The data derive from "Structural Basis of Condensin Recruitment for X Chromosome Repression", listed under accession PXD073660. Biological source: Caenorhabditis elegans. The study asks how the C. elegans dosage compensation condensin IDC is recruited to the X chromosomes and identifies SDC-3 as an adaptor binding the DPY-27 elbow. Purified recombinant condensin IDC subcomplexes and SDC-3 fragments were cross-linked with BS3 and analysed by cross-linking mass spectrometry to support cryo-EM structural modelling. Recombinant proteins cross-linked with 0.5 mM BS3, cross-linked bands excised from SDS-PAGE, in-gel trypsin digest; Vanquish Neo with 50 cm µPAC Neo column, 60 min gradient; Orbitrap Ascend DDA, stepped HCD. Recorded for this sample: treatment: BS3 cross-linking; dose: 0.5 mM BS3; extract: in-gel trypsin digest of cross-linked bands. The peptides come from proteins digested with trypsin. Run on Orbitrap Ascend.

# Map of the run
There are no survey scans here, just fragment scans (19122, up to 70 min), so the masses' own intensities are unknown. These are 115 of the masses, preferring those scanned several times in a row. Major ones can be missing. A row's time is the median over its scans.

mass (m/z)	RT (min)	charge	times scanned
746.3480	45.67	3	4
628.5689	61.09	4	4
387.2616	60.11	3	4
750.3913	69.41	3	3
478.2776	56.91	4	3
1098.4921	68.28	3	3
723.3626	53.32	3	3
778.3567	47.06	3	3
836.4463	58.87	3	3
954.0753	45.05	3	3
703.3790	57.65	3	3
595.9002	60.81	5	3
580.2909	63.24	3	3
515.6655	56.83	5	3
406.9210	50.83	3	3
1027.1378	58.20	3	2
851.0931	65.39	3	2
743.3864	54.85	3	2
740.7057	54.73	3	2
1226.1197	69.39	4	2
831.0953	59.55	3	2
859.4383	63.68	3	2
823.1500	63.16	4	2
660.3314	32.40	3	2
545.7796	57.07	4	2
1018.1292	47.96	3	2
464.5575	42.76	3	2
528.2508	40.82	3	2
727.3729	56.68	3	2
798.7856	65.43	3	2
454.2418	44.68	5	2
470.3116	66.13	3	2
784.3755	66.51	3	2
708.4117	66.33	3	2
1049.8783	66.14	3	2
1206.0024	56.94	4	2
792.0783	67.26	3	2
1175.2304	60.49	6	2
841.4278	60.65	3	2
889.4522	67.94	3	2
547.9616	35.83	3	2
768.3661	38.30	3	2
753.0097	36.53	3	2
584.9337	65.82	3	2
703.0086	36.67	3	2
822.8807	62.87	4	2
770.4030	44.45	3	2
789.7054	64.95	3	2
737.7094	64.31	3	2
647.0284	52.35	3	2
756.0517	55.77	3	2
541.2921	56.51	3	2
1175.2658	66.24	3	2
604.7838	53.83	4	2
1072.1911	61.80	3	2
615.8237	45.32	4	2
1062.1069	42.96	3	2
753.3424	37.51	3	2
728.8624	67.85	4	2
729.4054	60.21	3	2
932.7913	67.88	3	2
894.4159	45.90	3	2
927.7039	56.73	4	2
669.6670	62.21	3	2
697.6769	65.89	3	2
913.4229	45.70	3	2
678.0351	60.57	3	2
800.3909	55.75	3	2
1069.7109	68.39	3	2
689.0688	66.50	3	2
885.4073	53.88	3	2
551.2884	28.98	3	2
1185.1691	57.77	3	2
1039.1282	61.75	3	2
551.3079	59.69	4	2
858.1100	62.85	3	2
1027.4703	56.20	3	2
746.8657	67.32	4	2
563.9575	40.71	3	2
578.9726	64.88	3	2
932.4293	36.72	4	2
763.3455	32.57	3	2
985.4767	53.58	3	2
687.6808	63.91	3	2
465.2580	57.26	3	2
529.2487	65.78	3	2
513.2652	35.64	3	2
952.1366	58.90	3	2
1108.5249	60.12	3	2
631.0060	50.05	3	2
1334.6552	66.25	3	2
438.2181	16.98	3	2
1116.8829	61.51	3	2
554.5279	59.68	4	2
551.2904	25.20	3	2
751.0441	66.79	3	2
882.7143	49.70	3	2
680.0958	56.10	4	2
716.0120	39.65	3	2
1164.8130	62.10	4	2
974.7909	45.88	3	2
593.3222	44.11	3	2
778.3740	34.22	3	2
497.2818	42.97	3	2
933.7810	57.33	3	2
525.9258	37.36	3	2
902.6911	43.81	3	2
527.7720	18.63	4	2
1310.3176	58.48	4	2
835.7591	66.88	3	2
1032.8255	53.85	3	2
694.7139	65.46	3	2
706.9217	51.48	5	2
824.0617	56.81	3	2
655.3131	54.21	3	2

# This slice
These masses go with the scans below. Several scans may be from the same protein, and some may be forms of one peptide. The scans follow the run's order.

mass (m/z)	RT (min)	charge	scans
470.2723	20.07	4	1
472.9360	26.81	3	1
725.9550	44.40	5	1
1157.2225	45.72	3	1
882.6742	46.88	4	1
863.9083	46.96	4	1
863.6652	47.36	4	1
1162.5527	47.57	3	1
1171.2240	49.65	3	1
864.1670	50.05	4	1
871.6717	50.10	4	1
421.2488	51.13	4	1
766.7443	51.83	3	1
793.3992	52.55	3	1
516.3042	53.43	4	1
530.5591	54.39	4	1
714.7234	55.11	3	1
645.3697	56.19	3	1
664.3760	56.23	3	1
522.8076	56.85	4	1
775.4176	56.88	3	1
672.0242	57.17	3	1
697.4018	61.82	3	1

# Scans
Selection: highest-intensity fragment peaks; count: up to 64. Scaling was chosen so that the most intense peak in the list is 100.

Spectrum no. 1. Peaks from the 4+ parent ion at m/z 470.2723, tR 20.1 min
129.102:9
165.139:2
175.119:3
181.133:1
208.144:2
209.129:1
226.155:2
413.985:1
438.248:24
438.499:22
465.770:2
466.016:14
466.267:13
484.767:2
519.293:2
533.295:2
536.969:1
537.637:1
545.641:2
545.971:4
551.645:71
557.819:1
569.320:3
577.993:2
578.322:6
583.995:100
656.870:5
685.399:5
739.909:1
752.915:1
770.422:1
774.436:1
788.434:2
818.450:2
Peak labels: 175.119 y1; 208.144 b2-H2O; 209.129 b2-NH3; 226.155 b2; 413.985 y16^4; 438.248 y13^3; 465.770 p-H2O^4; 466.016 p-NH3^4; 466.267 p-NH3^4 13C; 519.293 b10^2; 551.645 y16^3; 557.819 y11^2; 583.995 y17^3; 656.870 y13^2; 685.399 y7; 818.450 y16-NH3^2
Best candidate: KPPSRPTTATRPTAVAAR
Conf.: highly likely
Also possible: none found
Protein: Condensin complex subunit capg-1 (capg-1, G5EFJ4)

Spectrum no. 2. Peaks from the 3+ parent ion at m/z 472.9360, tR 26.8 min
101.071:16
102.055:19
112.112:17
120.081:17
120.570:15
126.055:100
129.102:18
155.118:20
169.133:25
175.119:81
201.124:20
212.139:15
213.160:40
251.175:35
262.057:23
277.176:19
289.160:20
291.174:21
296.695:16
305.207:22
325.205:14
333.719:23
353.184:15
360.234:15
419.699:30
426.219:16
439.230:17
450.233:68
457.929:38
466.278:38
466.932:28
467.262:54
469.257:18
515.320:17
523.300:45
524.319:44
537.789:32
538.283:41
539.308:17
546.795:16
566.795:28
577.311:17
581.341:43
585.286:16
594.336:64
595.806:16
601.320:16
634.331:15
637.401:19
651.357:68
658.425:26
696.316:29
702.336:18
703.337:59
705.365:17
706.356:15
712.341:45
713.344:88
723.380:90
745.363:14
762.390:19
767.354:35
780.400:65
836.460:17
Peak labels: 101.071 imm. Q; 102.055 imm. E; 175.119 y1; 291.174 b5^2; 353.184 y5-H2O^2; 466.932 p-H2O^3; 467.262 p-NH3^3; 469.257 y7^2; 581.341 b5; 705.365 y5-H2O; 706.356 y5-NH3; 723.380 y5; 836.460 y6
Best candidate: TLHKTLKEYQR
Conf.: about even
Also possible: none found
Protein: Nonsense-mediated mRNA decay factor SMG9 (smg-9, Q9XWJ1), if the peptide is right

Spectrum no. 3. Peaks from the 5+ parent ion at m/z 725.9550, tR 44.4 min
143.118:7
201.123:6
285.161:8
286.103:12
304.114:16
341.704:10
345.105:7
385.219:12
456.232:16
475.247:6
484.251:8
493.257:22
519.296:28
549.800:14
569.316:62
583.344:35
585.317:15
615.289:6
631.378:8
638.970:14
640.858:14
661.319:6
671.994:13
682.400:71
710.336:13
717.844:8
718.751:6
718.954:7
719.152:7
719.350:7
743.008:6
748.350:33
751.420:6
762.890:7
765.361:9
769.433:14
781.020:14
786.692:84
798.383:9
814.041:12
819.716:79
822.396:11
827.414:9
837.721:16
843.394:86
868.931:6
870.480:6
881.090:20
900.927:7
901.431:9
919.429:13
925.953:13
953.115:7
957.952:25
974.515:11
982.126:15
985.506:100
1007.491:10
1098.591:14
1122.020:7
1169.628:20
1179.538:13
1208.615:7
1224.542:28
Peak labels: 201.123 internal IS; 285.161 b5^2; 286.103 internal STD-H2O; 304.114 internal STD; 341.704 b6^2; 345.105 internal DND; 385.219 b7^2; 456.232 b4; 484.251 b9-H2O^2; 493.257 b9^2; 519.296 y10^2; 549.800 b10^2; 569.316 b5; 583.344 y11^2; 585.317 b11^2; 638.970 y17^3; 640.858 y12^2; 671.994 y18^3; 682.400 b6; 710.336 y19^3; 748.350 y20^3; 751.420 b7-H2O; 762.890 y14^2; 769.433 b7; 786.692 y21^3; 798.383 b15-NH3^2; 819.716 y22^3; 827.414 y15^2; 843.394 y23^3; 868.931 y16-CH4SO^2; 870.480 b8; 881.090 y24^3; 900.927 y16^2; 901.431 y16^2 13C; 919.429 y25^3; 925.953 y17-CH4SO^2; 953.115 y26^3; 957.952 y17^2; 982.126 y27^3; 985.506 b9; 1007.491 y18^2; 1098.591 b10; 1122.020 y20^2; 1169.628 b11; 1179.538 y21^2
Best candidate: RNANLISTDIAVDNDVNM[Oxidation]EEDDKPGPSRPATVR
Conf.: almost certain
Also possible: none found
Protein: Condensin complex subunit capg-1 (capg-1, G5EFJ4)

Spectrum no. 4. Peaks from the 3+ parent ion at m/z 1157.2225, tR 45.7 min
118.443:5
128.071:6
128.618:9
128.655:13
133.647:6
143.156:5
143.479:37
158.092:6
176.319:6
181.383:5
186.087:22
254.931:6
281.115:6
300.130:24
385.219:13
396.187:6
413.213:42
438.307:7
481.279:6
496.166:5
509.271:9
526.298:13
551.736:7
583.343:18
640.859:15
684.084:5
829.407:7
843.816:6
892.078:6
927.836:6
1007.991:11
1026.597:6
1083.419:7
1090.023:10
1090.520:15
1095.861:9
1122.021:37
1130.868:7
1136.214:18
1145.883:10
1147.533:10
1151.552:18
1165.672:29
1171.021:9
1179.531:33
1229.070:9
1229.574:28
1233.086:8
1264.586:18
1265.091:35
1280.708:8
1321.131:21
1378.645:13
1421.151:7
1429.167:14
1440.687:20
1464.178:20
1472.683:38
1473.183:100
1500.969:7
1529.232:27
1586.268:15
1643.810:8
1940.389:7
Compared with scan 3, this peptide measures about 156.09 Da lighter. Shared peaks include that scan's y11^2, y12^2, y20^2 and y21^2. Moved by the same mass: scan 3's b4 to 300.130 (b3 here), b5 to 413.213 (b4 here), b6 to 526.298 (b5 here), b9 to 829.407 (b8 here).
Peak labels: 158.092 a2; 186.087 b2; 300.130 b3; 385.219 y7-NH3^2; 396.187 b4-NH3; 413.213 b4; 509.271 b5-NH3; 526.298 b5; 583.343 y11^2; 640.859 y12^2; 829.407 b8; 1090.023 y20-CH4SO^2; 1090.520 y20-CH4SO^2 13C; 1122.021 y20^2; 1147.533 y21-CH4SO^2; 1151.552 p-NH3^3; 1165.672 y11; 1171.021 y21-NH3^2; 1179.531 y21^2; 1229.070 y22^2; 1264.586 y23^2; 1265.091 y23^2 13C; 1280.708 y12; 1321.131 y24^2; 1378.645 y25^2; 1429.167 y26^2; 1440.687 y27-CH4SO^2; 1464.178 b27^2; 1472.683 y27^2; 1473.183 y27^2 13C; 1529.232 y28^2
Best candidate: NANLISTDIAVDNDVNM[Oxidation]EEDDKPGPSRPATVR
Conf.: highly likely
Also possible: none found
Protein: Condensin complex subunit capg-1 (capg-1, G5EFJ4)

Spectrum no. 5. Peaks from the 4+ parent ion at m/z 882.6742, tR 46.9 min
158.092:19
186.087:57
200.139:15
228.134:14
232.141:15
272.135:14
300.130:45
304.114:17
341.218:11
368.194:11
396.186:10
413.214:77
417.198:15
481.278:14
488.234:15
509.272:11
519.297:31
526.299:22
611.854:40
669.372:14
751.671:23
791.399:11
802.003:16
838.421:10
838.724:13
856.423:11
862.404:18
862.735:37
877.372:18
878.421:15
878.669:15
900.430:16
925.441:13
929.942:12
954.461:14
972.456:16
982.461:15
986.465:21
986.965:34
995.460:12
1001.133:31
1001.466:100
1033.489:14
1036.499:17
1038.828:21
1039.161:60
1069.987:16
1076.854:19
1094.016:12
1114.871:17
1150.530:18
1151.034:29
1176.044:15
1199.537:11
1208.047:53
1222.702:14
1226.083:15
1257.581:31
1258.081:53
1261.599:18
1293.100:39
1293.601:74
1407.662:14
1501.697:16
Peak labels: 158.092 a2; 186.087 b2; 200.139 internal NL-CO; 228.134 internal NL; 272.135 a3; 300.130 b3; 304.114 internal STD; 341.218 y6-H2O^2; 396.186 b4-NH3; 413.214 b4; 417.198 internal ISTD; 509.272 b5-NH3; 519.297 y10^2; 526.299 b5; 856.423 y15^2; 862.735 y23^3; 878.421 p-NH3^4; 878.669 p-NH3^4 13C; 900.430 y24^3; 929.942 y16^2; 972.456 y26^3; 986.965 y17^2; 1001.466 y27^3; 1036.499 y18^2; 1039.161 y28^3; 1076.854 y29^3; 1094.016 y19^2; 1114.871 y30^3; 1151.034 y20^2; 1199.537 y21-H2O^2; 1226.083 y22-CH4SO^2; 1258.081 y22^2; 1261.599 y23-CH4SO^2; 1293.601 y23^2; 1407.662 y25^2; 1501.697 y27^2
Best candidate: NANLISTDIAVDNDVNM[Oxidation]EEDDK[Carboxymethyl]PGPSRPATVR
Conf.: less likely
Also possible: none found
Protein: Condensin complex subunit capg-1 (capg-1, G5EFJ4), if the peptide is right

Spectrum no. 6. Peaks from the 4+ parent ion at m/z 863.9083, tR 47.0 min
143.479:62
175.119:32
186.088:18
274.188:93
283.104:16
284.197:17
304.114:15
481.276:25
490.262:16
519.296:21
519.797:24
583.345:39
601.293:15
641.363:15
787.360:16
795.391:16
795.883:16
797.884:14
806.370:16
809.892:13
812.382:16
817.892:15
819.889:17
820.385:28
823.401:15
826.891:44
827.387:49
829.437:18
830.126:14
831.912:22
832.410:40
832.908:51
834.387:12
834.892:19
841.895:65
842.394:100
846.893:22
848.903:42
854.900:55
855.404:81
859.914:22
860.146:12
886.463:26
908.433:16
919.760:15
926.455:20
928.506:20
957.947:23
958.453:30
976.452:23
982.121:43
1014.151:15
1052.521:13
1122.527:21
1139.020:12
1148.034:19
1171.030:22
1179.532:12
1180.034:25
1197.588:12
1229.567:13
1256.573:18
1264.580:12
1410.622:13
Peak labels: 175.119 y1; 186.088 b2; 274.188 y2; 283.104 b3; 284.197 internal IAV; 304.114 internal STD; 519.296 y10^2; 519.797 y10^2 13C; 583.345 y11^2; 812.382 b8; 908.433 b9-NH3; 957.947 y17^2; 958.453 y17^2 13C; 982.121 y27^3; 1171.030 y21-NH3^2; 1179.532 y21^2; 1180.034 y21^2 13C; 1264.580 y23^2
Best candidate: NAN[Ammonia-loss]LISTDIAVDNDVNM[Oxidation]EEDDKPGPSRPATVR
Conf.: less likely
Also possible: none found
Protein: Condensin complex subunit capg-1 (capg-1, G5EFJ4), if the peptide is right

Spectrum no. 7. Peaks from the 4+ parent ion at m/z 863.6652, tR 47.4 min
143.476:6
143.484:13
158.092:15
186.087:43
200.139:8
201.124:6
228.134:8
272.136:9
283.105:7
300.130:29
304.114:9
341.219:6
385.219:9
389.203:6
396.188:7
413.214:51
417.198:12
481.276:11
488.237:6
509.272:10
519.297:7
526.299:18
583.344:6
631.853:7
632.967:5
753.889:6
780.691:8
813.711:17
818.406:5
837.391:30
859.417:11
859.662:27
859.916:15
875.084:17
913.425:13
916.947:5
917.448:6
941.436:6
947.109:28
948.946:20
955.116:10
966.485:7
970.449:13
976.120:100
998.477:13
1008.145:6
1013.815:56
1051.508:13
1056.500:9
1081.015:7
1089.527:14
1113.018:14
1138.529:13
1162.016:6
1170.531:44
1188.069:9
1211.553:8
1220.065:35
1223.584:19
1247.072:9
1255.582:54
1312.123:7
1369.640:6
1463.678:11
Against scan 4, this peptide measures about 18.01 Da lighter. The peaks in common include that scan's b2, b3, b4, b5 and y11^2. Moved by the same mass, divided by the ion's charge: scan 4's y12^2 to 631.853, y20^2 to 1113.018, y21^2 to 1170.531, y22^2 to 1220.065, y23^2 to 1255.582.
Peak labels: 158.092 a2; 186.087 b2; 200.139 internal NL-CO; 201.124 internal IS; 228.134 internal NL; 272.136 a3; 283.105 b3-NH3; 300.130 b3; 304.114 internal STD; 341.219 internal NLI; 385.219 y7-NH3^2; 396.188 b4-NH3; 413.214 b4; 417.198 internal ISTD; 509.272 b5-NH3; 519.297 y10^2; 526.299 b5; 583.344 y11^2; 631.853 y12^2; 632.967 y17^3; 753.889 y14^2; 780.691 y21^3; 813.711 y22^3; 818.406 y15^2; 837.391 y23^3; 859.417 p-NH3^4; 859.662 p-NH3^4 13C; 859.916 p-NH3^4 13C2; 875.084 y24^3; 913.425 y25^3; 916.947 y17-CH4SO^2; 917.448 y17-CH4SO^2 13C; 947.109 y26^3; 948.946 y17^2; 966.485 y18-CH4SO^2; 970.449 b27^3; 976.120 y27^3; 998.477 y18^2; 1013.815 y28^3; 1051.508 y29^3; 1081.015 y20-CH4SO^2; 1089.527 y30^3; 1113.018 y20^2; 1138.529 y21-CH4SO^2; 1162.016 y21-NH3^2; 1170.531 y21^2; 1188.069 y22-CH4SO^2; 1211.553 y22-NH3^2; 1220.065 y22^2; 1223.584 y23-CH4SO^2; 1247.072 y23-NH3^2; 1255.582 y23^2; 1312.123 y24^2; 1369.640 y25^2; 1463.678 y27^2
Best candidate: NANLISTDIAVDNDVNM[Oxidation]EEDD[Dehydrated]KPGPSRPATVR
Conf.: more likely than not
Also possible: NANLISTDIAVDNDVNM[Oxidation]EED[Dehydrated]DKPGPSRPATVR (less likely); NANLISTDIAVDNDVNM[Oxidation]EE[Dehydrated]DDKPGPSRPATVR (less likely)
Localization is not certain.
Protein: Condensin complex subunit capg-1 (capg-1, G5EFJ4)

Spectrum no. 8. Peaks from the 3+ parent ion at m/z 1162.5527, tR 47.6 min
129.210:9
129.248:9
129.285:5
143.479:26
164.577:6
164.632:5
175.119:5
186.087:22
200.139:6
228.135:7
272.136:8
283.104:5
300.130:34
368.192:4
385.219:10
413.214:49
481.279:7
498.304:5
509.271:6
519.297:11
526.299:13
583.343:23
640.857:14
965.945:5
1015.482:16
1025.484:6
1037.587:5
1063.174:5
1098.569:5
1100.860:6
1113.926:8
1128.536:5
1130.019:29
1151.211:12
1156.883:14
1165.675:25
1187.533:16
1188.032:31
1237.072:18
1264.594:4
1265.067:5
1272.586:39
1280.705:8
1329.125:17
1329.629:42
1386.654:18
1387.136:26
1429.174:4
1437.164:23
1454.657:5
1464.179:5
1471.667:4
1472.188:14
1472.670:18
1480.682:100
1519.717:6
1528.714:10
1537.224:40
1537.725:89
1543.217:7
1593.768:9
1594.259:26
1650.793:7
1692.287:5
Compared with scan 4, this peptide measures about 15.99 Da heavier. The peaks in common include that scan's b2, b3, b4, b5, y11, y11^2, y12 and y12^2. Moved by the same mass, divided by the ion's charge: that scan's y20^2 to 1130.019, y21^2 to 1187.533, y22^2 to 1237.072, y23^2 to 1272.586, y24^2 to 1329.125.
Peak labels: 175.119 y1; 186.087 b2; 200.139 internal NL-CO; 228.135 internal NL; 272.136 a3; 283.104 b3-NH3; 300.130 b3; 385.219 y7-NH3^2; 413.214 b4; 498.304 a5; 509.271 b5-NH3; 519.297 y10^2; 526.299 b5; 583.343 y11^2; 640.857 y12^2; 965.945 y17^2; 1015.482 y18^2; 1037.587 y10; 1100.860 y30^3; 1130.019 y20^2; 1156.883 p-NH3^3; 1165.675 y11; 1187.533 y21^2; 1188.032 y21^2 13C; 1237.072 y22^2; 1272.586 y23^2; 1280.705 y12; 1329.125 y24^2; 1329.629 y24^2 13C; 1386.654 y25^2; 1437.164 y26^2; 1471.667 y27-H2O^2; 1480.682 y27^2; 1528.714 y28-NH3^2; 1537.224 y28^2; 1537.725 y28^2 13C; 1593.768 y29^2; 1594.259 y29^2 13C; 1650.793 y30^2
Best candidate: NANLISTDIAVDNDVNM[Dioxidation]EEDDKPGPSRPATVR
Conf.: highly likely
Also possible: none found
Protein: Condensin complex subunit capg-1 (capg-1, G5EFJ4)

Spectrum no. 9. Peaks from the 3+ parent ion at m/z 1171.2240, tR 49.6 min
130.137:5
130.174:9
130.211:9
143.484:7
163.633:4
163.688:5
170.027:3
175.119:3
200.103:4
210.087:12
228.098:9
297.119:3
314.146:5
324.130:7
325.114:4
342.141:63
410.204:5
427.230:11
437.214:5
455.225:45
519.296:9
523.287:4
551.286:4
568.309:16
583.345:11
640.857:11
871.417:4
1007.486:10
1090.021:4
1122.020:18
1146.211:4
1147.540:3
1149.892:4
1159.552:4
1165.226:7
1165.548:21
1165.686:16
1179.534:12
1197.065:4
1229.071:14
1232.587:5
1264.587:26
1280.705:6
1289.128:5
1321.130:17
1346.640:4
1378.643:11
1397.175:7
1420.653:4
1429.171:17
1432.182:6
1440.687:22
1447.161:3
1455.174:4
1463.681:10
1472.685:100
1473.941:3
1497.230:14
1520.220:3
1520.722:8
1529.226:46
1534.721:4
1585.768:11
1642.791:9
Against scan 4, the neutral mass is about 42.00 Da heavier. The peaks in common include scan 4's y21^2, y22^2, y23^2, y24^2, y25^2, y26^2, y27^2 and y28^2. Moved by the same mass: that scan's b2 to 228.098, b3 to 342.141, b4 to 455.225, b5 to 568.309, b8 to 871.417.
Peak labels: 175.119 y1; 200.103 a2; 210.087 b2-H2O; 228.098 b2; 314.146 a3; 324.130 b3-H2O; 325.114 b3-NH3; 342.141 b3; 427.230 a4; 437.214 b4-H2O; 455.225 b4; 519.296 y10^2; 551.286 b5-NH3; 568.309 b5; 583.345 y11^2; 640.857 y12^2; 871.417 b8; 1007.486 y18^2; 1090.021 y20-CH4SO^2; 1122.020 y20^2; 1147.540 y21-CH4SO^2; 1149.892 p-CH4SO^3; 1165.226 p-H2O^3; 1165.548 p-NH3^3; 1165.686 y11; 1179.534 y21^2; 1197.065 y22-CH4SO^2; 1229.071 y22^2; 1232.587 y23-CH4SO^2; 1264.587 y23^2; 1280.705 y12; 1289.128 y24-CH4SO^2; 1321.130 y24^2; 1346.640 y25-CH4SO^2; 1378.643 y25^2; 1397.175 y26-CH4SO^2; 1420.653 y26-NH3^2; 1429.171 y26^2; 1440.687 y27-CH4SO^2; 1463.681 y27-H2O^2; 1472.685 y27^2; 1497.230 y28-CH4SO^2; 1520.220 y28-H2O^2; 1520.722 y28-NH3^2; 1529.226 y28^2; 1585.768 y29^2; 1642.791 y30^2
Best candidate: [Acetyl]-NANLISTDIAVDNDVNM[Oxidation]EEDDKPGPSRPATVR
Conf.: highly likely
Also possible: none found
Protein: Condensin complex subunit capg-1 (capg-1, G5EFJ4)

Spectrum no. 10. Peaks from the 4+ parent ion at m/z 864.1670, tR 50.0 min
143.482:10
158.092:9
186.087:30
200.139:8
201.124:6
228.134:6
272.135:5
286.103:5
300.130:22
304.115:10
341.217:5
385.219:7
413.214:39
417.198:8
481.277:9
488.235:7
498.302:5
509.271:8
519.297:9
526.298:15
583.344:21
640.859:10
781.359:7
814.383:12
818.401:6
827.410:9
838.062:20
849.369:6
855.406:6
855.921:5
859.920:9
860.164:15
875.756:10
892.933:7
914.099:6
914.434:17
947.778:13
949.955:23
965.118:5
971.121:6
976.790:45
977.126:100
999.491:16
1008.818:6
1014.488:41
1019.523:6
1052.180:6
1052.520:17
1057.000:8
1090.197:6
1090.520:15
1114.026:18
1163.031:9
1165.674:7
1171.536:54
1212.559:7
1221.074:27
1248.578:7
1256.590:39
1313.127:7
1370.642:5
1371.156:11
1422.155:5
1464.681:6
Against scan 4, the neutral mass is about 16.01 Da lighter. The peaks in common include that scan's b2, b3, b4, b5, y11, y11^2 and y12^2. Shifted by that mass, divided by the ion's charge: scan 4's y20^2 to 1114.026, y21^2 to 1171.536, y22^2 to 1221.074, y23^2 to 1256.590, y24^2 to 1313.127.
Peak labels: 158.092 a2; 186.087 b2; 200.139 internal NL-CO; 201.124 internal IS; 228.134 internal NL; 272.135 a3; 286.103 internal STD-H2O; 300.130 b3; 304.115 internal STD; 341.217 internal NLI; 385.219 y7-NH3^2; 413.214 b4; 417.198 internal ISTD; 498.302 a5; 509.271 b5-NH3; 519.297 y10^2; 526.298 b5; 583.344 y11^2; 640.859 y12^2; 781.359 y21^3; 814.383 y22^3; 818.401 y15-H2O^2; 827.410 y15^2; 838.062 y23^3; 859.920 p-NH3^4; 860.164 p-NH3^4 13C; 875.756 y24^3; 892.933 y16^2; 914.099 y25^3; 914.434 y25^3 13C; 947.778 y26^3; 949.955 y17^2; 971.121 b27^3; 976.790 y27^3; 977.126 y27^3 13C; 999.491 y18^2; 1014.488 y28^3; 1052.180 y29^3; 1052.520 y29^3 13C; 1057.000 y19^2; 1090.197 y30^3; 1114.026 y20^2; 1163.031 y21-NH3^2; 1165.674 y11; 1171.536 y21^2; 1212.559 y22-NH3^2; 1221.074 y22^2; 1256.590 y23^2; 1313.127 y24^2; 1370.642 y25^2; 1464.681 y27^2
Best candidate: NANLISTDIAVDNDVNMEEDDKPGPSRPATVR
Conf.: almost certain
Also possible: none found
Protein: Condensin complex subunit capg-1 (capg-1, G5EFJ4)

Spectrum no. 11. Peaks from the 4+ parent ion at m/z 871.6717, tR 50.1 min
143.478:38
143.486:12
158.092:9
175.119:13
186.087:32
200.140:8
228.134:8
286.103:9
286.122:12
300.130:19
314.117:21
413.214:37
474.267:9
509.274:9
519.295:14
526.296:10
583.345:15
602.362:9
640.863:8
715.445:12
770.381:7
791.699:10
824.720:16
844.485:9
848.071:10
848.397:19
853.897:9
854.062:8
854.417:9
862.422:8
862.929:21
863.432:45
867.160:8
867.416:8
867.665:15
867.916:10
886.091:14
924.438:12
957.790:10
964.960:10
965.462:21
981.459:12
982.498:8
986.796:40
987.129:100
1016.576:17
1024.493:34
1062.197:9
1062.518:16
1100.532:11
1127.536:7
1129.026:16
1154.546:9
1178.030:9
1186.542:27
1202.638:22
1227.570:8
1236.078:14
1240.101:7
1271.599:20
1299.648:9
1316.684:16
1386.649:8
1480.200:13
Peak labels: 158.092 a2; 175.119 y1; 186.087 b2; 300.130 b3; 413.214 b4; 509.274 b5-NH3; 519.295 y10^2; 526.296 b5; 583.345 y11^2; 640.863 y12^2; 848.071 y23^3; 867.160 p-H2O^4; 867.416 p-NH3^4; 867.665 p-NH3^4 13C; 867.916 p-NH3^4 13C2; 957.790 y26^3; 964.960 y17^2; 965.462 y17^2 13C; 986.796 y27^3; 987.129 y27^3 13C; 1024.493 y28^3; 1062.197 y29^3; 1129.026 y20^2; 1154.546 y21-CH4SO^2; 1178.030 y21-NH3^2; 1186.542 y21^2; 1227.570 y22-NH3^2; 1236.078 y22^2; 1271.599 y23^2
Best candidate: NANLISTDIAVDNDVNM[Oxidation]EE[Methyl]DDKPGPSRPATVR
Conf.: less likely
Also possible: NANLISTDIAVDNDVNM[Oxidation]E[Methyl]EDDKPGPSRPATVR (less likely); NANLISTDIAVDNDVNM[Oxidation]EED[Methyl]DKPGPSRPATVR (less likely)
Localization is not certain.
Protein: Condensin complex subunit capg-1 (capg-1, G5EFJ4), if the peptide is right

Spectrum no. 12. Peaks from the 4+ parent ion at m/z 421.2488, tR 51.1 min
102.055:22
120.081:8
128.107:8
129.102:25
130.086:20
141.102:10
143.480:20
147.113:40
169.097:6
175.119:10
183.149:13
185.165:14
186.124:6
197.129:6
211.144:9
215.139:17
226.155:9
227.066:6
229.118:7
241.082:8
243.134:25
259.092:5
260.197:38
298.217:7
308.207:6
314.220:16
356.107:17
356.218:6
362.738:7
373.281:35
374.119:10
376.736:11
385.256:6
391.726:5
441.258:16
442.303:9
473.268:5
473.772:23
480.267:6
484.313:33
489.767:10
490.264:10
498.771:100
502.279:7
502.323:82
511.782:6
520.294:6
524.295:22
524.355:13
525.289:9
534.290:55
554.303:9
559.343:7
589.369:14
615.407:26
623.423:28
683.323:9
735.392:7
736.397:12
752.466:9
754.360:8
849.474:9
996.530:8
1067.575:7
Peak labels: 102.055 imm. E; 129.102 y1-H2O; 130.086 y1-NH3; 147.113 y1; 183.149 internal PL-CO; 186.124 b1; 211.144 internal PL; 215.139 internal LE-CO; 226.155 internal KP; 229.118 internal VE; 241.082 internal EE-H2O; 243.134 internal LE; 259.092 internal EE; 260.197 y2; 308.207 y5^2; 314.220 b2; 356.107 internal EED-H2O; 356.218 internal LEI; 373.281 y3; 374.119 internal EED; 376.736 b6^2; 441.258 b7^2; 484.313 y4-H2O; 489.767 b8-H2O^2; 498.771 b8^2; 502.323 y4; 524.355 b4; 525.289 b9-H2O^2; 534.290 b9^2; 615.407 y5; 623.423 b5; 683.323 internal PLVEED; 752.466 b6; 996.530 b8; 1067.575 b9
Best candidate: [Carbamidomethyl]-KKPLVEEDALEILK
Conf.: about even
Also possible: K[Carbamidomethyl]KPLVEEDALEILK (about even)
Localization is not certain.
Protein: Condensin complex subunit capg-1 (capg-1, G5EFJ4)

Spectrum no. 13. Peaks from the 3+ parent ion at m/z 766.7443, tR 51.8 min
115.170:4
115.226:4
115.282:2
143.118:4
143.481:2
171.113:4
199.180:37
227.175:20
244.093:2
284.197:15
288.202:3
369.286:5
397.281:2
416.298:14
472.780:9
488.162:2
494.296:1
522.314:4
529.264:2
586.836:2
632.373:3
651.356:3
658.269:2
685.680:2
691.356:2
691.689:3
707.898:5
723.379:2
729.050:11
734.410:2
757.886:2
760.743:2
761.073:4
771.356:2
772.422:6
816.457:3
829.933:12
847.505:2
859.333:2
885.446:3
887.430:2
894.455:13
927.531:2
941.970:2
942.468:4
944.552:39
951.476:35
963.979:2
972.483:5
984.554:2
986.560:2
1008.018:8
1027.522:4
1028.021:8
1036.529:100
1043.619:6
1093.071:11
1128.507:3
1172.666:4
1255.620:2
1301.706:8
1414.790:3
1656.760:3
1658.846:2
Peak labels: 143.118 internal LG-CO; 171.113 internal LG; 199.180 a2; 227.175 b2; 244.093 internal NE; 284.197 b3; 369.286 a4; 397.281 b4; 416.298 y3; 472.780 y8^2; 488.162 internal NEDE; 494.296 b5-NH3; 522.314 y9^2; 529.264 internal PSKTD; 586.836 y10^2; 632.373 y5; 651.356 y11^2; 691.356 y18^3; 691.689 y18^3 13C; 707.898 y12^2; 729.050 y19^3; 760.743 p-H2O^3; 761.073 p-NH3^3; 772.422 y13^2; 829.933 y14^2; 847.505 y7; 885.446 y15-H2O^2; 894.455 y15^2; 927.531 y8-NH3; 941.970 b17^2; 942.468 y16-H2O^2; 944.552 y8; 951.476 y16^2; 1008.018 y17^2; 1027.522 y18-H2O^2; 1028.021 y18-NH3^2; 1036.529 y18^2; 1043.619 y9; 1093.071 y19^2; 1172.666 y10; 1301.706 y11; 1414.790 y12; 1658.846 y14
Best candidate: ILGLNEDEIEEVPSKTDLRK
Conf.: almost certain
Also possible: none found
Protein: Condensin complex subunit capg-1 (capg-1, G5EFJ4)

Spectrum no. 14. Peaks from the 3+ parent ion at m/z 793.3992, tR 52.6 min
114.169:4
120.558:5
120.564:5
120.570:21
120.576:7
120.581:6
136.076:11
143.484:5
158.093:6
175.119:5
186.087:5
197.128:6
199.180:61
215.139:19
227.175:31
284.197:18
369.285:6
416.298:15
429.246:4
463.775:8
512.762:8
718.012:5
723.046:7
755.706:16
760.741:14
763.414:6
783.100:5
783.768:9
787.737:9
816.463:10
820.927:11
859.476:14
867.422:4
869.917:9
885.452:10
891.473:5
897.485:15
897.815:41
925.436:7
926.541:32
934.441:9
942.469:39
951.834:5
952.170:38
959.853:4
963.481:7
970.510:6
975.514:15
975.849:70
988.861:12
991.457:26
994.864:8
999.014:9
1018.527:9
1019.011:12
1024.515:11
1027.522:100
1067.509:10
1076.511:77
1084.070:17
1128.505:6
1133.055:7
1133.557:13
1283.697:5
Compared with scan 13, this peptide measures about 79.96 Da heavier. Shared peaks include that scan's b2, b3 and y3. Shifted by that mass, divided by the ion's charge: that scan's y8 to 1024.515, y8^2 to 512.762, y14^2 to 869.917, y15^2 to 934.441, y16^2 to 991.457.
Peak labels: 197.128 internal VP; 199.180 a2; 227.175 b2; 284.197 b3; 416.298 y3; 463.775 y8-H3PO4^2; 512.762 y8^2; 718.012 y18^3; 755.706 y19^3; 760.741 p-H3PO4^3; 763.414 y13-H3PO4^2; 820.927 y14-H3PO4^2; 869.917 y14^2; 885.452 y15-H3PO4^2; 925.436 y15-H2O^2; 926.541 y8-H3PO4; 934.441 y15^2; 942.469 y16-H3PO4^2; 991.457 y16^2; 999.014 y17-H3PO4^2; 1024.515 y8; 1027.522 y18-H3PO4^2; 1067.509 y18-H2O^2; 1076.511 y18^2; 1084.070 y19-H3PO4^2; 1133.055 y19^2; 1133.557 y19^2 13C; 1283.697 y11-H3PO4
Best candidate: ILGLNEDEIEEVPSKT[Phospho]DLRK
Conf.: about even
Also possible: ILGLNEDEIEEVPS[Phospho]KTDLRK (about even)
Localization is not certain.
Protein: Condensin complex subunit capg-1 (capg-1, G5EFJ4)

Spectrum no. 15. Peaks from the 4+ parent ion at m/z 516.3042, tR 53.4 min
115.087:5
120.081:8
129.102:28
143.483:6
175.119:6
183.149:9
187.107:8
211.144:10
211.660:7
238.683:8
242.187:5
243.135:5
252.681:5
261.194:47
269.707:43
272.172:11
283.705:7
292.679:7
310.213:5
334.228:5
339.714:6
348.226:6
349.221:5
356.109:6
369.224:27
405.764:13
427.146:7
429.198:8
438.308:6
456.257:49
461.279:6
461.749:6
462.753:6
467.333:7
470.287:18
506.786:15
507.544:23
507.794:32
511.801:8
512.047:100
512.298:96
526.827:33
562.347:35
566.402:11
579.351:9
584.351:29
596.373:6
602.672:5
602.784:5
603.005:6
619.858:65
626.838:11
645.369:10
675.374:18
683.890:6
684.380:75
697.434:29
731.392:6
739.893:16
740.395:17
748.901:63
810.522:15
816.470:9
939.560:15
Peak labels: 129.102 b2^2; 175.119 y1; 183.149 internal PL-CO; 211.144 internal PL; 242.187 internal LK; 243.135 internal LE; 272.172 y2; 283.705 b5^2; 292.679 y5^2; 310.213 internal PLV; 339.714 b6-NH3^2; 348.226 b6^2; 349.221 y6^2; 369.224 y3; 405.764 y7^2; 429.198 internal EDAL; 438.308 internal KPLV; 456.257 y4; 461.279 y8-H2O^2; 461.749 b8-NH3^2; 467.333 b4; 470.287 y8^2; 511.801 p-H2O^4; 512.047 p-NH3^4; 512.298 p-NH3^4 13C; 526.827 y9^2; 562.347 y10^2; 566.402 b5; 584.351 y5; 602.672 y16^3; 603.005 y16^3 13C; 619.858 y11^2; 626.838 b11^2; 645.369 y17^3; 675.374 y12-H2O^2; 684.380 y12^2; 697.434 y6; 739.893 y13-H2O^2; 740.395 y13-H2O^2 13C; 748.901 y13^2; 810.522 y7; 939.560 y8
Best candidate: KKPLVEEDALEILKSPPR
Conf.: almost certain
Also possible: none found
Protein: Condensin complex subunit capg-1 (capg-1, G5EFJ4)

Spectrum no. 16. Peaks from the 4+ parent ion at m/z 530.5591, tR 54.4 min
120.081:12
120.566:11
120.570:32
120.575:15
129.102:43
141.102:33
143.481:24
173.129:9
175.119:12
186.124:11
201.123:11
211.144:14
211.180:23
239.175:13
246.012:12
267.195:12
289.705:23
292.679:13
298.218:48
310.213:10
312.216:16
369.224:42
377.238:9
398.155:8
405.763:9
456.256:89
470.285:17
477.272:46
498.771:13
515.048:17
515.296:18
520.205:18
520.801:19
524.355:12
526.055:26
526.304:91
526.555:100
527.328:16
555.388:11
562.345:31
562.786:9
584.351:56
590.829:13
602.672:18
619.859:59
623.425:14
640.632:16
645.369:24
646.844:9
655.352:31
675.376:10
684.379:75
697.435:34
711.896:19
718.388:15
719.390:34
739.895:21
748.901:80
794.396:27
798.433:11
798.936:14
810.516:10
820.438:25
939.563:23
Compared with scan 15, this peptide measures about 57.02 Da heavier. The peaks in common include that scan's y7^2, y8, y8^2, y10^2, y11^2, y12^2, y13^2 and y16^3. Shifted by that mass, divided by the ion's charge: that scan's b4 to 524.355, b5 to 623.425, b5^2 to 312.216, b11^2 to 655.352.
Peak labels: 175.119 y1; 211.144 internal PL; 292.679 y5^2; 310.213 internal PLV; 312.216 b5^2; 369.224 y3; 405.763 y7^2; 456.256 y4; 470.285 y8^2; 498.771 b8^2; 524.355 b4; 526.055 p-H2O^4; 526.304 p-NH3^4; 526.555 p-NH3^4 13C; 562.345 y10^2; 584.351 y5; 590.829 b10^2; 602.672 y16^3; 619.859 y11^2; 623.425 b5; 646.844 b11-NH3^2; 655.352 b11^2; 675.376 y12-H2O^2; 684.379 y12^2; 697.435 y6; 711.896 b12^2; 739.895 y13-H2O^2; 748.901 y13^2; 798.433 y14^2; 798.936 y14^2 13C; 810.516 y7; 939.563 y8
Best candidate: KK[Carbamidomethyl]PLVEEDALEILKSPPR
Conf.: about even
Also possible: K[Carbamidomethyl]KPLVEEDALEILKSPPR (less likely)
Localization is not certain.
Protein: Condensin complex subunit capg-1 (capg-1, G5EFJ4), if the peptide is right

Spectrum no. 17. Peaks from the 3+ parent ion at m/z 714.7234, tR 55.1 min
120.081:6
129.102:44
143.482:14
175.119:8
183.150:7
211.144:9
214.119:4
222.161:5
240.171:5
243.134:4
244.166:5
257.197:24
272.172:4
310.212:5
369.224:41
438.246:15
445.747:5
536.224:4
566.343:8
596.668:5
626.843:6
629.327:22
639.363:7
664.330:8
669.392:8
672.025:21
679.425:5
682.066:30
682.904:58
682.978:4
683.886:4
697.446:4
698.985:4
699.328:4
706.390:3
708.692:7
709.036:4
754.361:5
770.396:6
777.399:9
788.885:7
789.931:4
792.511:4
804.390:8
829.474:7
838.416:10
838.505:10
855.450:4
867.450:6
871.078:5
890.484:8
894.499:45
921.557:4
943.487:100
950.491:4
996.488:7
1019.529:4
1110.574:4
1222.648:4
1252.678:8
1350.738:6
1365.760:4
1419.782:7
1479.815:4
Relative to scan 15, this peptide measures about 79.96 Da heavier. Shared peaks include scan 15's b2^2, b11^2, y1, y2 and y3. Shifted by that mass, divided by the ion's charge: that scan's y4 to 536.224, y6 to 777.399, y7 to 890.484, y7^2 to 445.747, y8 to 1019.529.
Peak labels: 129.102 b2^2; 175.119 y1; 183.150 internal PL-CO; 211.144 internal PL; 240.171 b2-NH3; 243.134 internal LE; 257.197 b2; 272.172 y2; 310.212 internal PLV; 369.224 y3; 438.246 y4-H3PO4; 445.747 y7^2; 536.224 y4; 566.343 y5-H3PO4; 626.843 b11^2; 629.327 y16^3; 672.025 y17^3; 679.425 y6-H3PO4; 682.066 p-H3PO4^3; 777.399 y6; 788.885 y13^2; 792.511 y7-H3PO4; 838.416 y14^2; 890.484 y7; 894.499 y16-H3PO4^2; 921.557 y8-H3PO4; 943.487 y16^2; 1019.529 y8; 1252.678 b11; 1365.760 b12
Best candidate: KKPLVEEDALEILKS[Phospho]PPR
Conf.: almost certain
Also possible: none found
Protein: Condensin complex subunit capg-1 (capg-1, G5EFJ4)

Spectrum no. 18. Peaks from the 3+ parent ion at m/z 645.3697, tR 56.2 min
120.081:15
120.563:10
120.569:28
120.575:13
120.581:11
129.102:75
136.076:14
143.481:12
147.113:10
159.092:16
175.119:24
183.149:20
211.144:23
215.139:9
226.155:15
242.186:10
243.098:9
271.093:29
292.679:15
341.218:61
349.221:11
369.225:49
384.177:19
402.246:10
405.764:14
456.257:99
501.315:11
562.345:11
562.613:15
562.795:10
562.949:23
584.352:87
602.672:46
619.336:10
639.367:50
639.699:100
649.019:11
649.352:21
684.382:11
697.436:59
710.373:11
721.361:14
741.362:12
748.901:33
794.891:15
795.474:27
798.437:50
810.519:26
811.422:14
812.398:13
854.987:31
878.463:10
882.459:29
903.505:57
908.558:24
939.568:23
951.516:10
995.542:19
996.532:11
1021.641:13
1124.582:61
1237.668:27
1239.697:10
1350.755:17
Against scan 15, this peptide measures about 128.10 Da lighter. Recurring here: scan 15's y6^2, y7, y7^2, y8, y10^2, y12^2, y13^2 and y16^3. Shifted by that mass, divided by the ion's charge: scan 15's b11^2 to 562.795 (b10^2 here).
Peak labels: 175.119 y1; 211.144 b4-NH3^2; 226.155 b2; 242.186 internal LK; 292.679 y5^2; 349.221 y6^2; 369.225 y3; 405.764 y7^2; 456.257 y4; 562.345 y10^2; 562.795 b10^2; 584.352 y5; 602.672 y16^3; 619.336 b11^2; 639.367 p-H2O^3; 639.699 p-NH3^3; 684.382 y12^2; 697.436 y6; 748.901 y13^2; 798.437 y14^2; 810.519 y7; 811.422 b7; 882.459 b8; 903.505 y16^2; 939.568 y8; 995.542 b9; 1124.582 b10; 1237.668 b11; 1350.755 b12
Best candidate: KPLVEEDALEILKSPPR
Conf.: almost certain
Also possible: none found
Protein: Condensin complex subunit capg-1 (capg-1, G5EFJ4)

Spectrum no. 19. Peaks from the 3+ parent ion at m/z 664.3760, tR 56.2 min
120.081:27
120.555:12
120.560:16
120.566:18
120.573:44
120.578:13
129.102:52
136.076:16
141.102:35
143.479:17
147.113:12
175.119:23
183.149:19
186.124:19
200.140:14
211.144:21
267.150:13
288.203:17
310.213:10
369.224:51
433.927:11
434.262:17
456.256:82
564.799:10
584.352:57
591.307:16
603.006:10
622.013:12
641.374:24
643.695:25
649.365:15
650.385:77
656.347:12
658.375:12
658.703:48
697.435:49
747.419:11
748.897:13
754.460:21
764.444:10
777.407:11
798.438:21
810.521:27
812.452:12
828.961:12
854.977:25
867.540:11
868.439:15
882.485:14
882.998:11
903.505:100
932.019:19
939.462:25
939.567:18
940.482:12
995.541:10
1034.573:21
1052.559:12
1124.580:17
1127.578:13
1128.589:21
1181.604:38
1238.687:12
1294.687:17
Relative to scan 18, the neutral mass is about 57.02 Da heavier. Recurring here: scan 18's y4, y5, y6, y7, y8, y13^2, y14^2 and y16^2. Shifted by that mass, divided by the ion's charge: scan 18's b7 to 868.439, b9 to 1052.559, b10 to 1181.604, b10^2 to 591.307, b11 to 1294.687.
Peak labels: 175.119 y1; 183.149 internal PL-CO; 211.144 internal PL; 310.213 internal PLV; 369.224 y3; 456.256 y4; 584.352 y5; 591.307 b10^2; 658.375 p-H2O^3; 658.703 p-NH3^3; 697.435 y6; 748.897 y13^2; 798.438 y14^2; 810.521 y7; 854.977 y15^2; 868.439 b7; 903.505 y16^2; 939.567 y8; 1052.559 b9; 1181.604 b10; 1294.687 b11
Best candidate: K[Carbamidomethyl]PLVEEDALEILKSPPR
Conf.: highly likely
Also possible: none found
Protein: Condensin complex subunit capg-1 (capg-1, G5EFJ4)

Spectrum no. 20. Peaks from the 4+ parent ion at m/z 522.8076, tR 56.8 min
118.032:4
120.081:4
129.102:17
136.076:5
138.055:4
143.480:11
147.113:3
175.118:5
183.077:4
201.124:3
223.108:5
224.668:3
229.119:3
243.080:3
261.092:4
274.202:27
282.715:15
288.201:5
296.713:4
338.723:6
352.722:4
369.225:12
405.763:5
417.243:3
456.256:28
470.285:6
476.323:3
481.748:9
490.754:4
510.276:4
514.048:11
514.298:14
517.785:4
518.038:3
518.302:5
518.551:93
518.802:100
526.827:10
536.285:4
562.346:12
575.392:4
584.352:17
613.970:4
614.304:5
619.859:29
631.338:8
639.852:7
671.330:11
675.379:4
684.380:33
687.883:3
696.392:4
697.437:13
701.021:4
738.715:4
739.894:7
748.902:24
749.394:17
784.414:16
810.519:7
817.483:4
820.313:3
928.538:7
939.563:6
Peak labels: 175.118 y1; 201.124 internal VE-CO; 229.119 internal VE; 288.201 b5-NH3^2; 296.713 b5^2; 352.722 b6-NH3^2; 369.225 y3; 405.763 y7^2; 417.243 b7-NH3^2; 456.256 y4; 470.285 y8^2; 476.323 b4-NH3; 510.276 b9-NH3^2; 518.302 p-H2O^4; 518.551 p-NH3^4; 518.802 p-NH3^4 13C; 526.827 y9^2; 562.346 y10^2; 575.392 b5-NH3; 584.352 y5; 619.859 y11^2; 631.338 b11-NH3^2; 639.852 b11^2; 675.379 y12-H2O^2; 684.380 y12^2; 687.883 b12-NH3^2; 696.392 b12^2; 697.437 y6; 739.894 y13-H2O^2; 748.902 y13^2; 810.519 y7; 939.563 y8
Best candidate: [Delta:H(2)C(2)]-KKPLVEEDALEILKSPPR
Conf.: less likely
Also possible: none found
Protein: Condensin complex subunit capg-1 (capg-1, G5EFJ4), if the peptide is right

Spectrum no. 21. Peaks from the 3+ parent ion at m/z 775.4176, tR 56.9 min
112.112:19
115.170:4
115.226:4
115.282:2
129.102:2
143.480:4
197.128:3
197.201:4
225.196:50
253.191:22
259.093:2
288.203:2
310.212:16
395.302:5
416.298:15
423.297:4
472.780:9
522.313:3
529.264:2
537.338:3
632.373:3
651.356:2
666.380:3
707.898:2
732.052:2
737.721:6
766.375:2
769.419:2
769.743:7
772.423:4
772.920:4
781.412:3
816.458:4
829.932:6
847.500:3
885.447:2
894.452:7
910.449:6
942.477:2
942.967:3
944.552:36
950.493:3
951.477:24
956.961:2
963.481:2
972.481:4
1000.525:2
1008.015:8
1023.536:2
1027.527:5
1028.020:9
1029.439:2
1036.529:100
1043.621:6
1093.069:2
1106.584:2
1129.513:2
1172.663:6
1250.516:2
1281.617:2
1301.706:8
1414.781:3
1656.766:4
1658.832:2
Relative to scan 13, this peptide measures about 26.02 Da heavier. The peaks in common include that scan's y12^2, y13^2, y14^2, y15^2, y16^2, y17^2, y18^2 and y19^2. Moved by the same mass: that scan's b2 to 253.191, b3 to 310.212, b4 to 423.297.
Peak labels: 112.112 a1; 129.102 y1-H2O; 197.128 internal VP; 225.196 a2; 253.191 b2; 259.093 internal EE; 310.212 b3; 395.302 a4; 416.298 y3; 423.297 b4; 472.780 y8^2; 522.313 y9^2; 529.264 internal PSKTD; 537.338 b5; 632.373 y5; 651.356 y11^2; 666.380 b6; 707.898 y12^2; 769.419 p-H2O^3; 769.743 p-NH3^3; 772.423 y13^2; 772.920 y13^2 13C; 781.412 b7; 829.932 y14^2; 847.500 y7; 885.447 y15-H2O^2; 894.452 y15^2; 910.449 b8; 942.477 y16-H2O^2; 942.967 y16-NH3^2; 944.552 y8; 951.477 y16^2; 1008.015 y17^2; 1023.536 b9; 1027.527 y18-H2O^2; 1028.020 y18-NH3^2; 1036.529 y18^2; 1043.621 y9; 1093.069 y19^2; 1172.663 y10; 1281.617 b11; 1301.706 y11; 1414.781 y12
Best candidate: [Delta:H(2)C(2)]-ILGLNEDEIEEVPSKTDLRK
Conf.: highly likely
Also possible: none found
Protein: Condensin complex subunit capg-1 (capg-1, G5EFJ4)

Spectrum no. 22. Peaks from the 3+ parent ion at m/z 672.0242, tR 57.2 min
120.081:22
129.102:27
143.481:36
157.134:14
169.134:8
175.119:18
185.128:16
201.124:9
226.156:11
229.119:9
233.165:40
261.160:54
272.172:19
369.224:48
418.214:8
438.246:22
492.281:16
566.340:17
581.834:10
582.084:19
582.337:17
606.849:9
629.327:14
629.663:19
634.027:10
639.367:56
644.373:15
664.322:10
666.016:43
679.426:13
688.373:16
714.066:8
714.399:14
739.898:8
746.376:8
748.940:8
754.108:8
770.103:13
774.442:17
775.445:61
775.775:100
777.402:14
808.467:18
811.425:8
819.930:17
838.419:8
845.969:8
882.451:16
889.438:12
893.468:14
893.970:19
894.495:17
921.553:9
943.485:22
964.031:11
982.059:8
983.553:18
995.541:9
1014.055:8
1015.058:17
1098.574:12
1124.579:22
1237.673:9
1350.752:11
Compared with scan 18, this peptide measures about 79.96 Da heavier. Shared peaks include that scan's b7, b8, b9, b10, b11, b12, y1 and y3. Moved by the same mass, divided by the ion's charge: scan 18's y5 to 664.322, y6 to 777.402, y14^2 to 838.419, y16^2 to 943.485, y16^3 to 629.327.
Peak labels: 175.119 y1; 226.156 b2; 272.172 y2; 369.224 y3; 438.246 y4-H3PO4; 566.340 y5-H3PO4; 629.327 y16^3; 629.663 y16^3 13C; 639.367 p-H3PO4^3; 664.322 y5; 666.016 p-H2O^3; 679.426 y6-H3PO4; 739.898 y13-H3PO4^2; 774.442 b14-H3PO4^2; 777.402 y6; 811.425 b7; 838.419 y14^2; 845.969 y15-H3PO4^2; 882.451 b8; 894.495 y16-H3PO4^2; 921.553 y8-H3PO4; 943.485 y16^2; 995.541 b9; 1124.579 b10; 1237.673 b11; 1350.752 b12
Best candidate: KPLVEEDALEILKS[Phospho]PPR
Conf.: almost certain
Also possible: none found
Protein: Condensin complex subunit capg-1 (capg-1, G5EFJ4)

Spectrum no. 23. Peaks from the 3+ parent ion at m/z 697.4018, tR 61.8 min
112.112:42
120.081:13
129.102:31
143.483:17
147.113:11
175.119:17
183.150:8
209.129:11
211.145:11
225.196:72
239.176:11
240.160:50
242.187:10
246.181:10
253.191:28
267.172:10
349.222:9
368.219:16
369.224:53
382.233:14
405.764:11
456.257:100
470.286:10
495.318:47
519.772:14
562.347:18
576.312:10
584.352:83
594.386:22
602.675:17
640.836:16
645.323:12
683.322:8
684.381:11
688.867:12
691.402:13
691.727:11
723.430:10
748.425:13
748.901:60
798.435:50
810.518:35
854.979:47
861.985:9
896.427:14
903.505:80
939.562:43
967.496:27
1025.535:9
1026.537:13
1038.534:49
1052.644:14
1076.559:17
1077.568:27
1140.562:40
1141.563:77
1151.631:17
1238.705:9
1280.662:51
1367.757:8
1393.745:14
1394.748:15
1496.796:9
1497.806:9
Relative to scan 15, the neutral mass is about 28.00 Da heavier. Shared peaks include that scan's y7, y7^2, y8, y8^2, y10^2, y12^2, y13^2 and y16^3. Shifted by that mass, divided by the ion's charge: scan 15's b5 to 594.386, b11^2 to 640.836.
Peak labels: 175.119 y1; 183.150 internal PL-CO; 211.145 internal PL; 242.187 internal LK; 349.222 y6^2; 369.224 y3; 405.764 y7^2; 456.257 y4; 470.286 y8^2; 519.772 b9^2; 562.347 y10^2; 576.312 b10^2; 584.352 y5; 594.386 b5; 602.675 y16^3; 640.836 b11^2; 683.322 internal PLVEED; 684.381 y12^2; 688.867 b12-NH3^2; 691.402 p-H2O^3; 691.727 p-NH3^3; 723.430 b6; 748.901 y13^2; 798.435 y14^2; 810.518 y7; 854.979 y15^2; 903.505 y16^2; 939.562 y8; 967.496 b8; 1038.534 b9; 1052.644 y9; 1151.631 b10; 1238.705 y11; 1280.662 b11; 1367.757 y12; 1393.745 b12; 1394.748 b12 13C; 1496.796 y13; 1497.806 y13 13C
Best candidate: KK[Formyl]PLVEEDALEILKSPPR
Conf.: more likely than not
Also possible: K[Formyl]KPLVEEDALEILKSPPR (less likely)
Localization is not certain.
Protein: Condensin complex subunit capg-1 (capg-1, G5EFJ4)

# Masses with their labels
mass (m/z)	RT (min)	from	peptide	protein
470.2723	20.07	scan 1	KPPSRPTTATRPTAVAAR	capg-1
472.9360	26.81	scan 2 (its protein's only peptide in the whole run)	TLHKTLKEYQR (only a guess)	smg-9, if the peptide is right (rests on one peptide)
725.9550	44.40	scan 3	RNANLISTDIAVDNDVNM[Oxidation]EEDDKPGPSRPATVR	capg-1
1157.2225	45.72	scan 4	NANLISTDIAVDNDVNM[Oxidation]EEDDKPGPSRPATVR	capg-1
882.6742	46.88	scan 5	NANLISTDIAVDNDVNM[Oxidation]EEDDK[Carboxymethyl]PGPSRPATVR (only a guess)	capg-1, if the peptide is right
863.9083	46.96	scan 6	NAN[Ammonia-loss]LISTDIAVDNDVNM[Oxidation]EEDDKPGPSRPATVR (only a guess)	capg-1, if the peptide is right
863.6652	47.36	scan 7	NANLISTDIAVDNDVNM[Oxidation]EEDD[Dehydrated]KPGPSRPATVR (site uncertain)	capg-1
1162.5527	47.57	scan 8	NANLISTDIAVDNDVNM[Dioxidation]EEDDKPGPSRPATVR	capg-1
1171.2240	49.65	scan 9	[Acetyl]-NANLISTDIAVDNDVNM[Oxidation]EEDDKPGPSRPATVR	capg-1
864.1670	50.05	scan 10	NANLISTDIAVDNDVNMEEDDKPGPSRPATVR	capg-1
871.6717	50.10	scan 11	NANLISTDIAVDNDVNM[Oxidation]EE[Methyl]DDKPGPSRPATVR (only a guess)	capg-1, if the peptide is right
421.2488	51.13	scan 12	[Carbamidomethyl]-KKPLVEEDALEILK (site uncertain)	capg-1
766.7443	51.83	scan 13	ILGLNEDEIEEVPSKTDLRK	capg-1
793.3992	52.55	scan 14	ILGLNEDEIEEVPSKT[Phospho]DLRK (site uncertain)	capg-1
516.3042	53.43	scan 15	KKPLVEEDALEILKSPPR	capg-1
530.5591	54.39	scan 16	KK[Carbamidomethyl]PLVEEDALEILKSPPR (uncertain)	capg-1, if the peptide is right
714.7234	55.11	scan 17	KKPLVEEDALEILKS[Phospho]PPR	capg-1
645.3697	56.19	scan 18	KPLVEEDALEILKSPPR	capg-1
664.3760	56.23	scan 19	K[Carbamidomethyl]PLVEEDALEILKSPPR	capg-1
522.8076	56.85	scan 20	[Delta:H(2)C(2)]-KKPLVEEDALEILKSPPR (only a guess)	capg-1, if the peptide is right
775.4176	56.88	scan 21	[Delta:H(2)C(2)]-ILGLNEDEIEEVPSKTDLRK	capg-1
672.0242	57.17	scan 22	KPLVEEDALEILKS[Phospho]PPR	capg-1
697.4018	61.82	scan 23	KK[Formyl]PLVEEDALEILKSPPR (site uncertain)	capg-1

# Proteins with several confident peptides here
- Scans 1, 3, 4, 7, 8, 9, 10, 12, 13, 14, 15, 17, 18, 19, 21, 22 and 23: 7 peptides of Condensin complex subunit capg-1 (capg-1, G5EFJ4). These scans cover residues 1025-1044, 1054-1086, 1101-1118 and 1122-1139 of its 1153 residues. Scans 5, 6, 11, 16 and 20 may belong here too.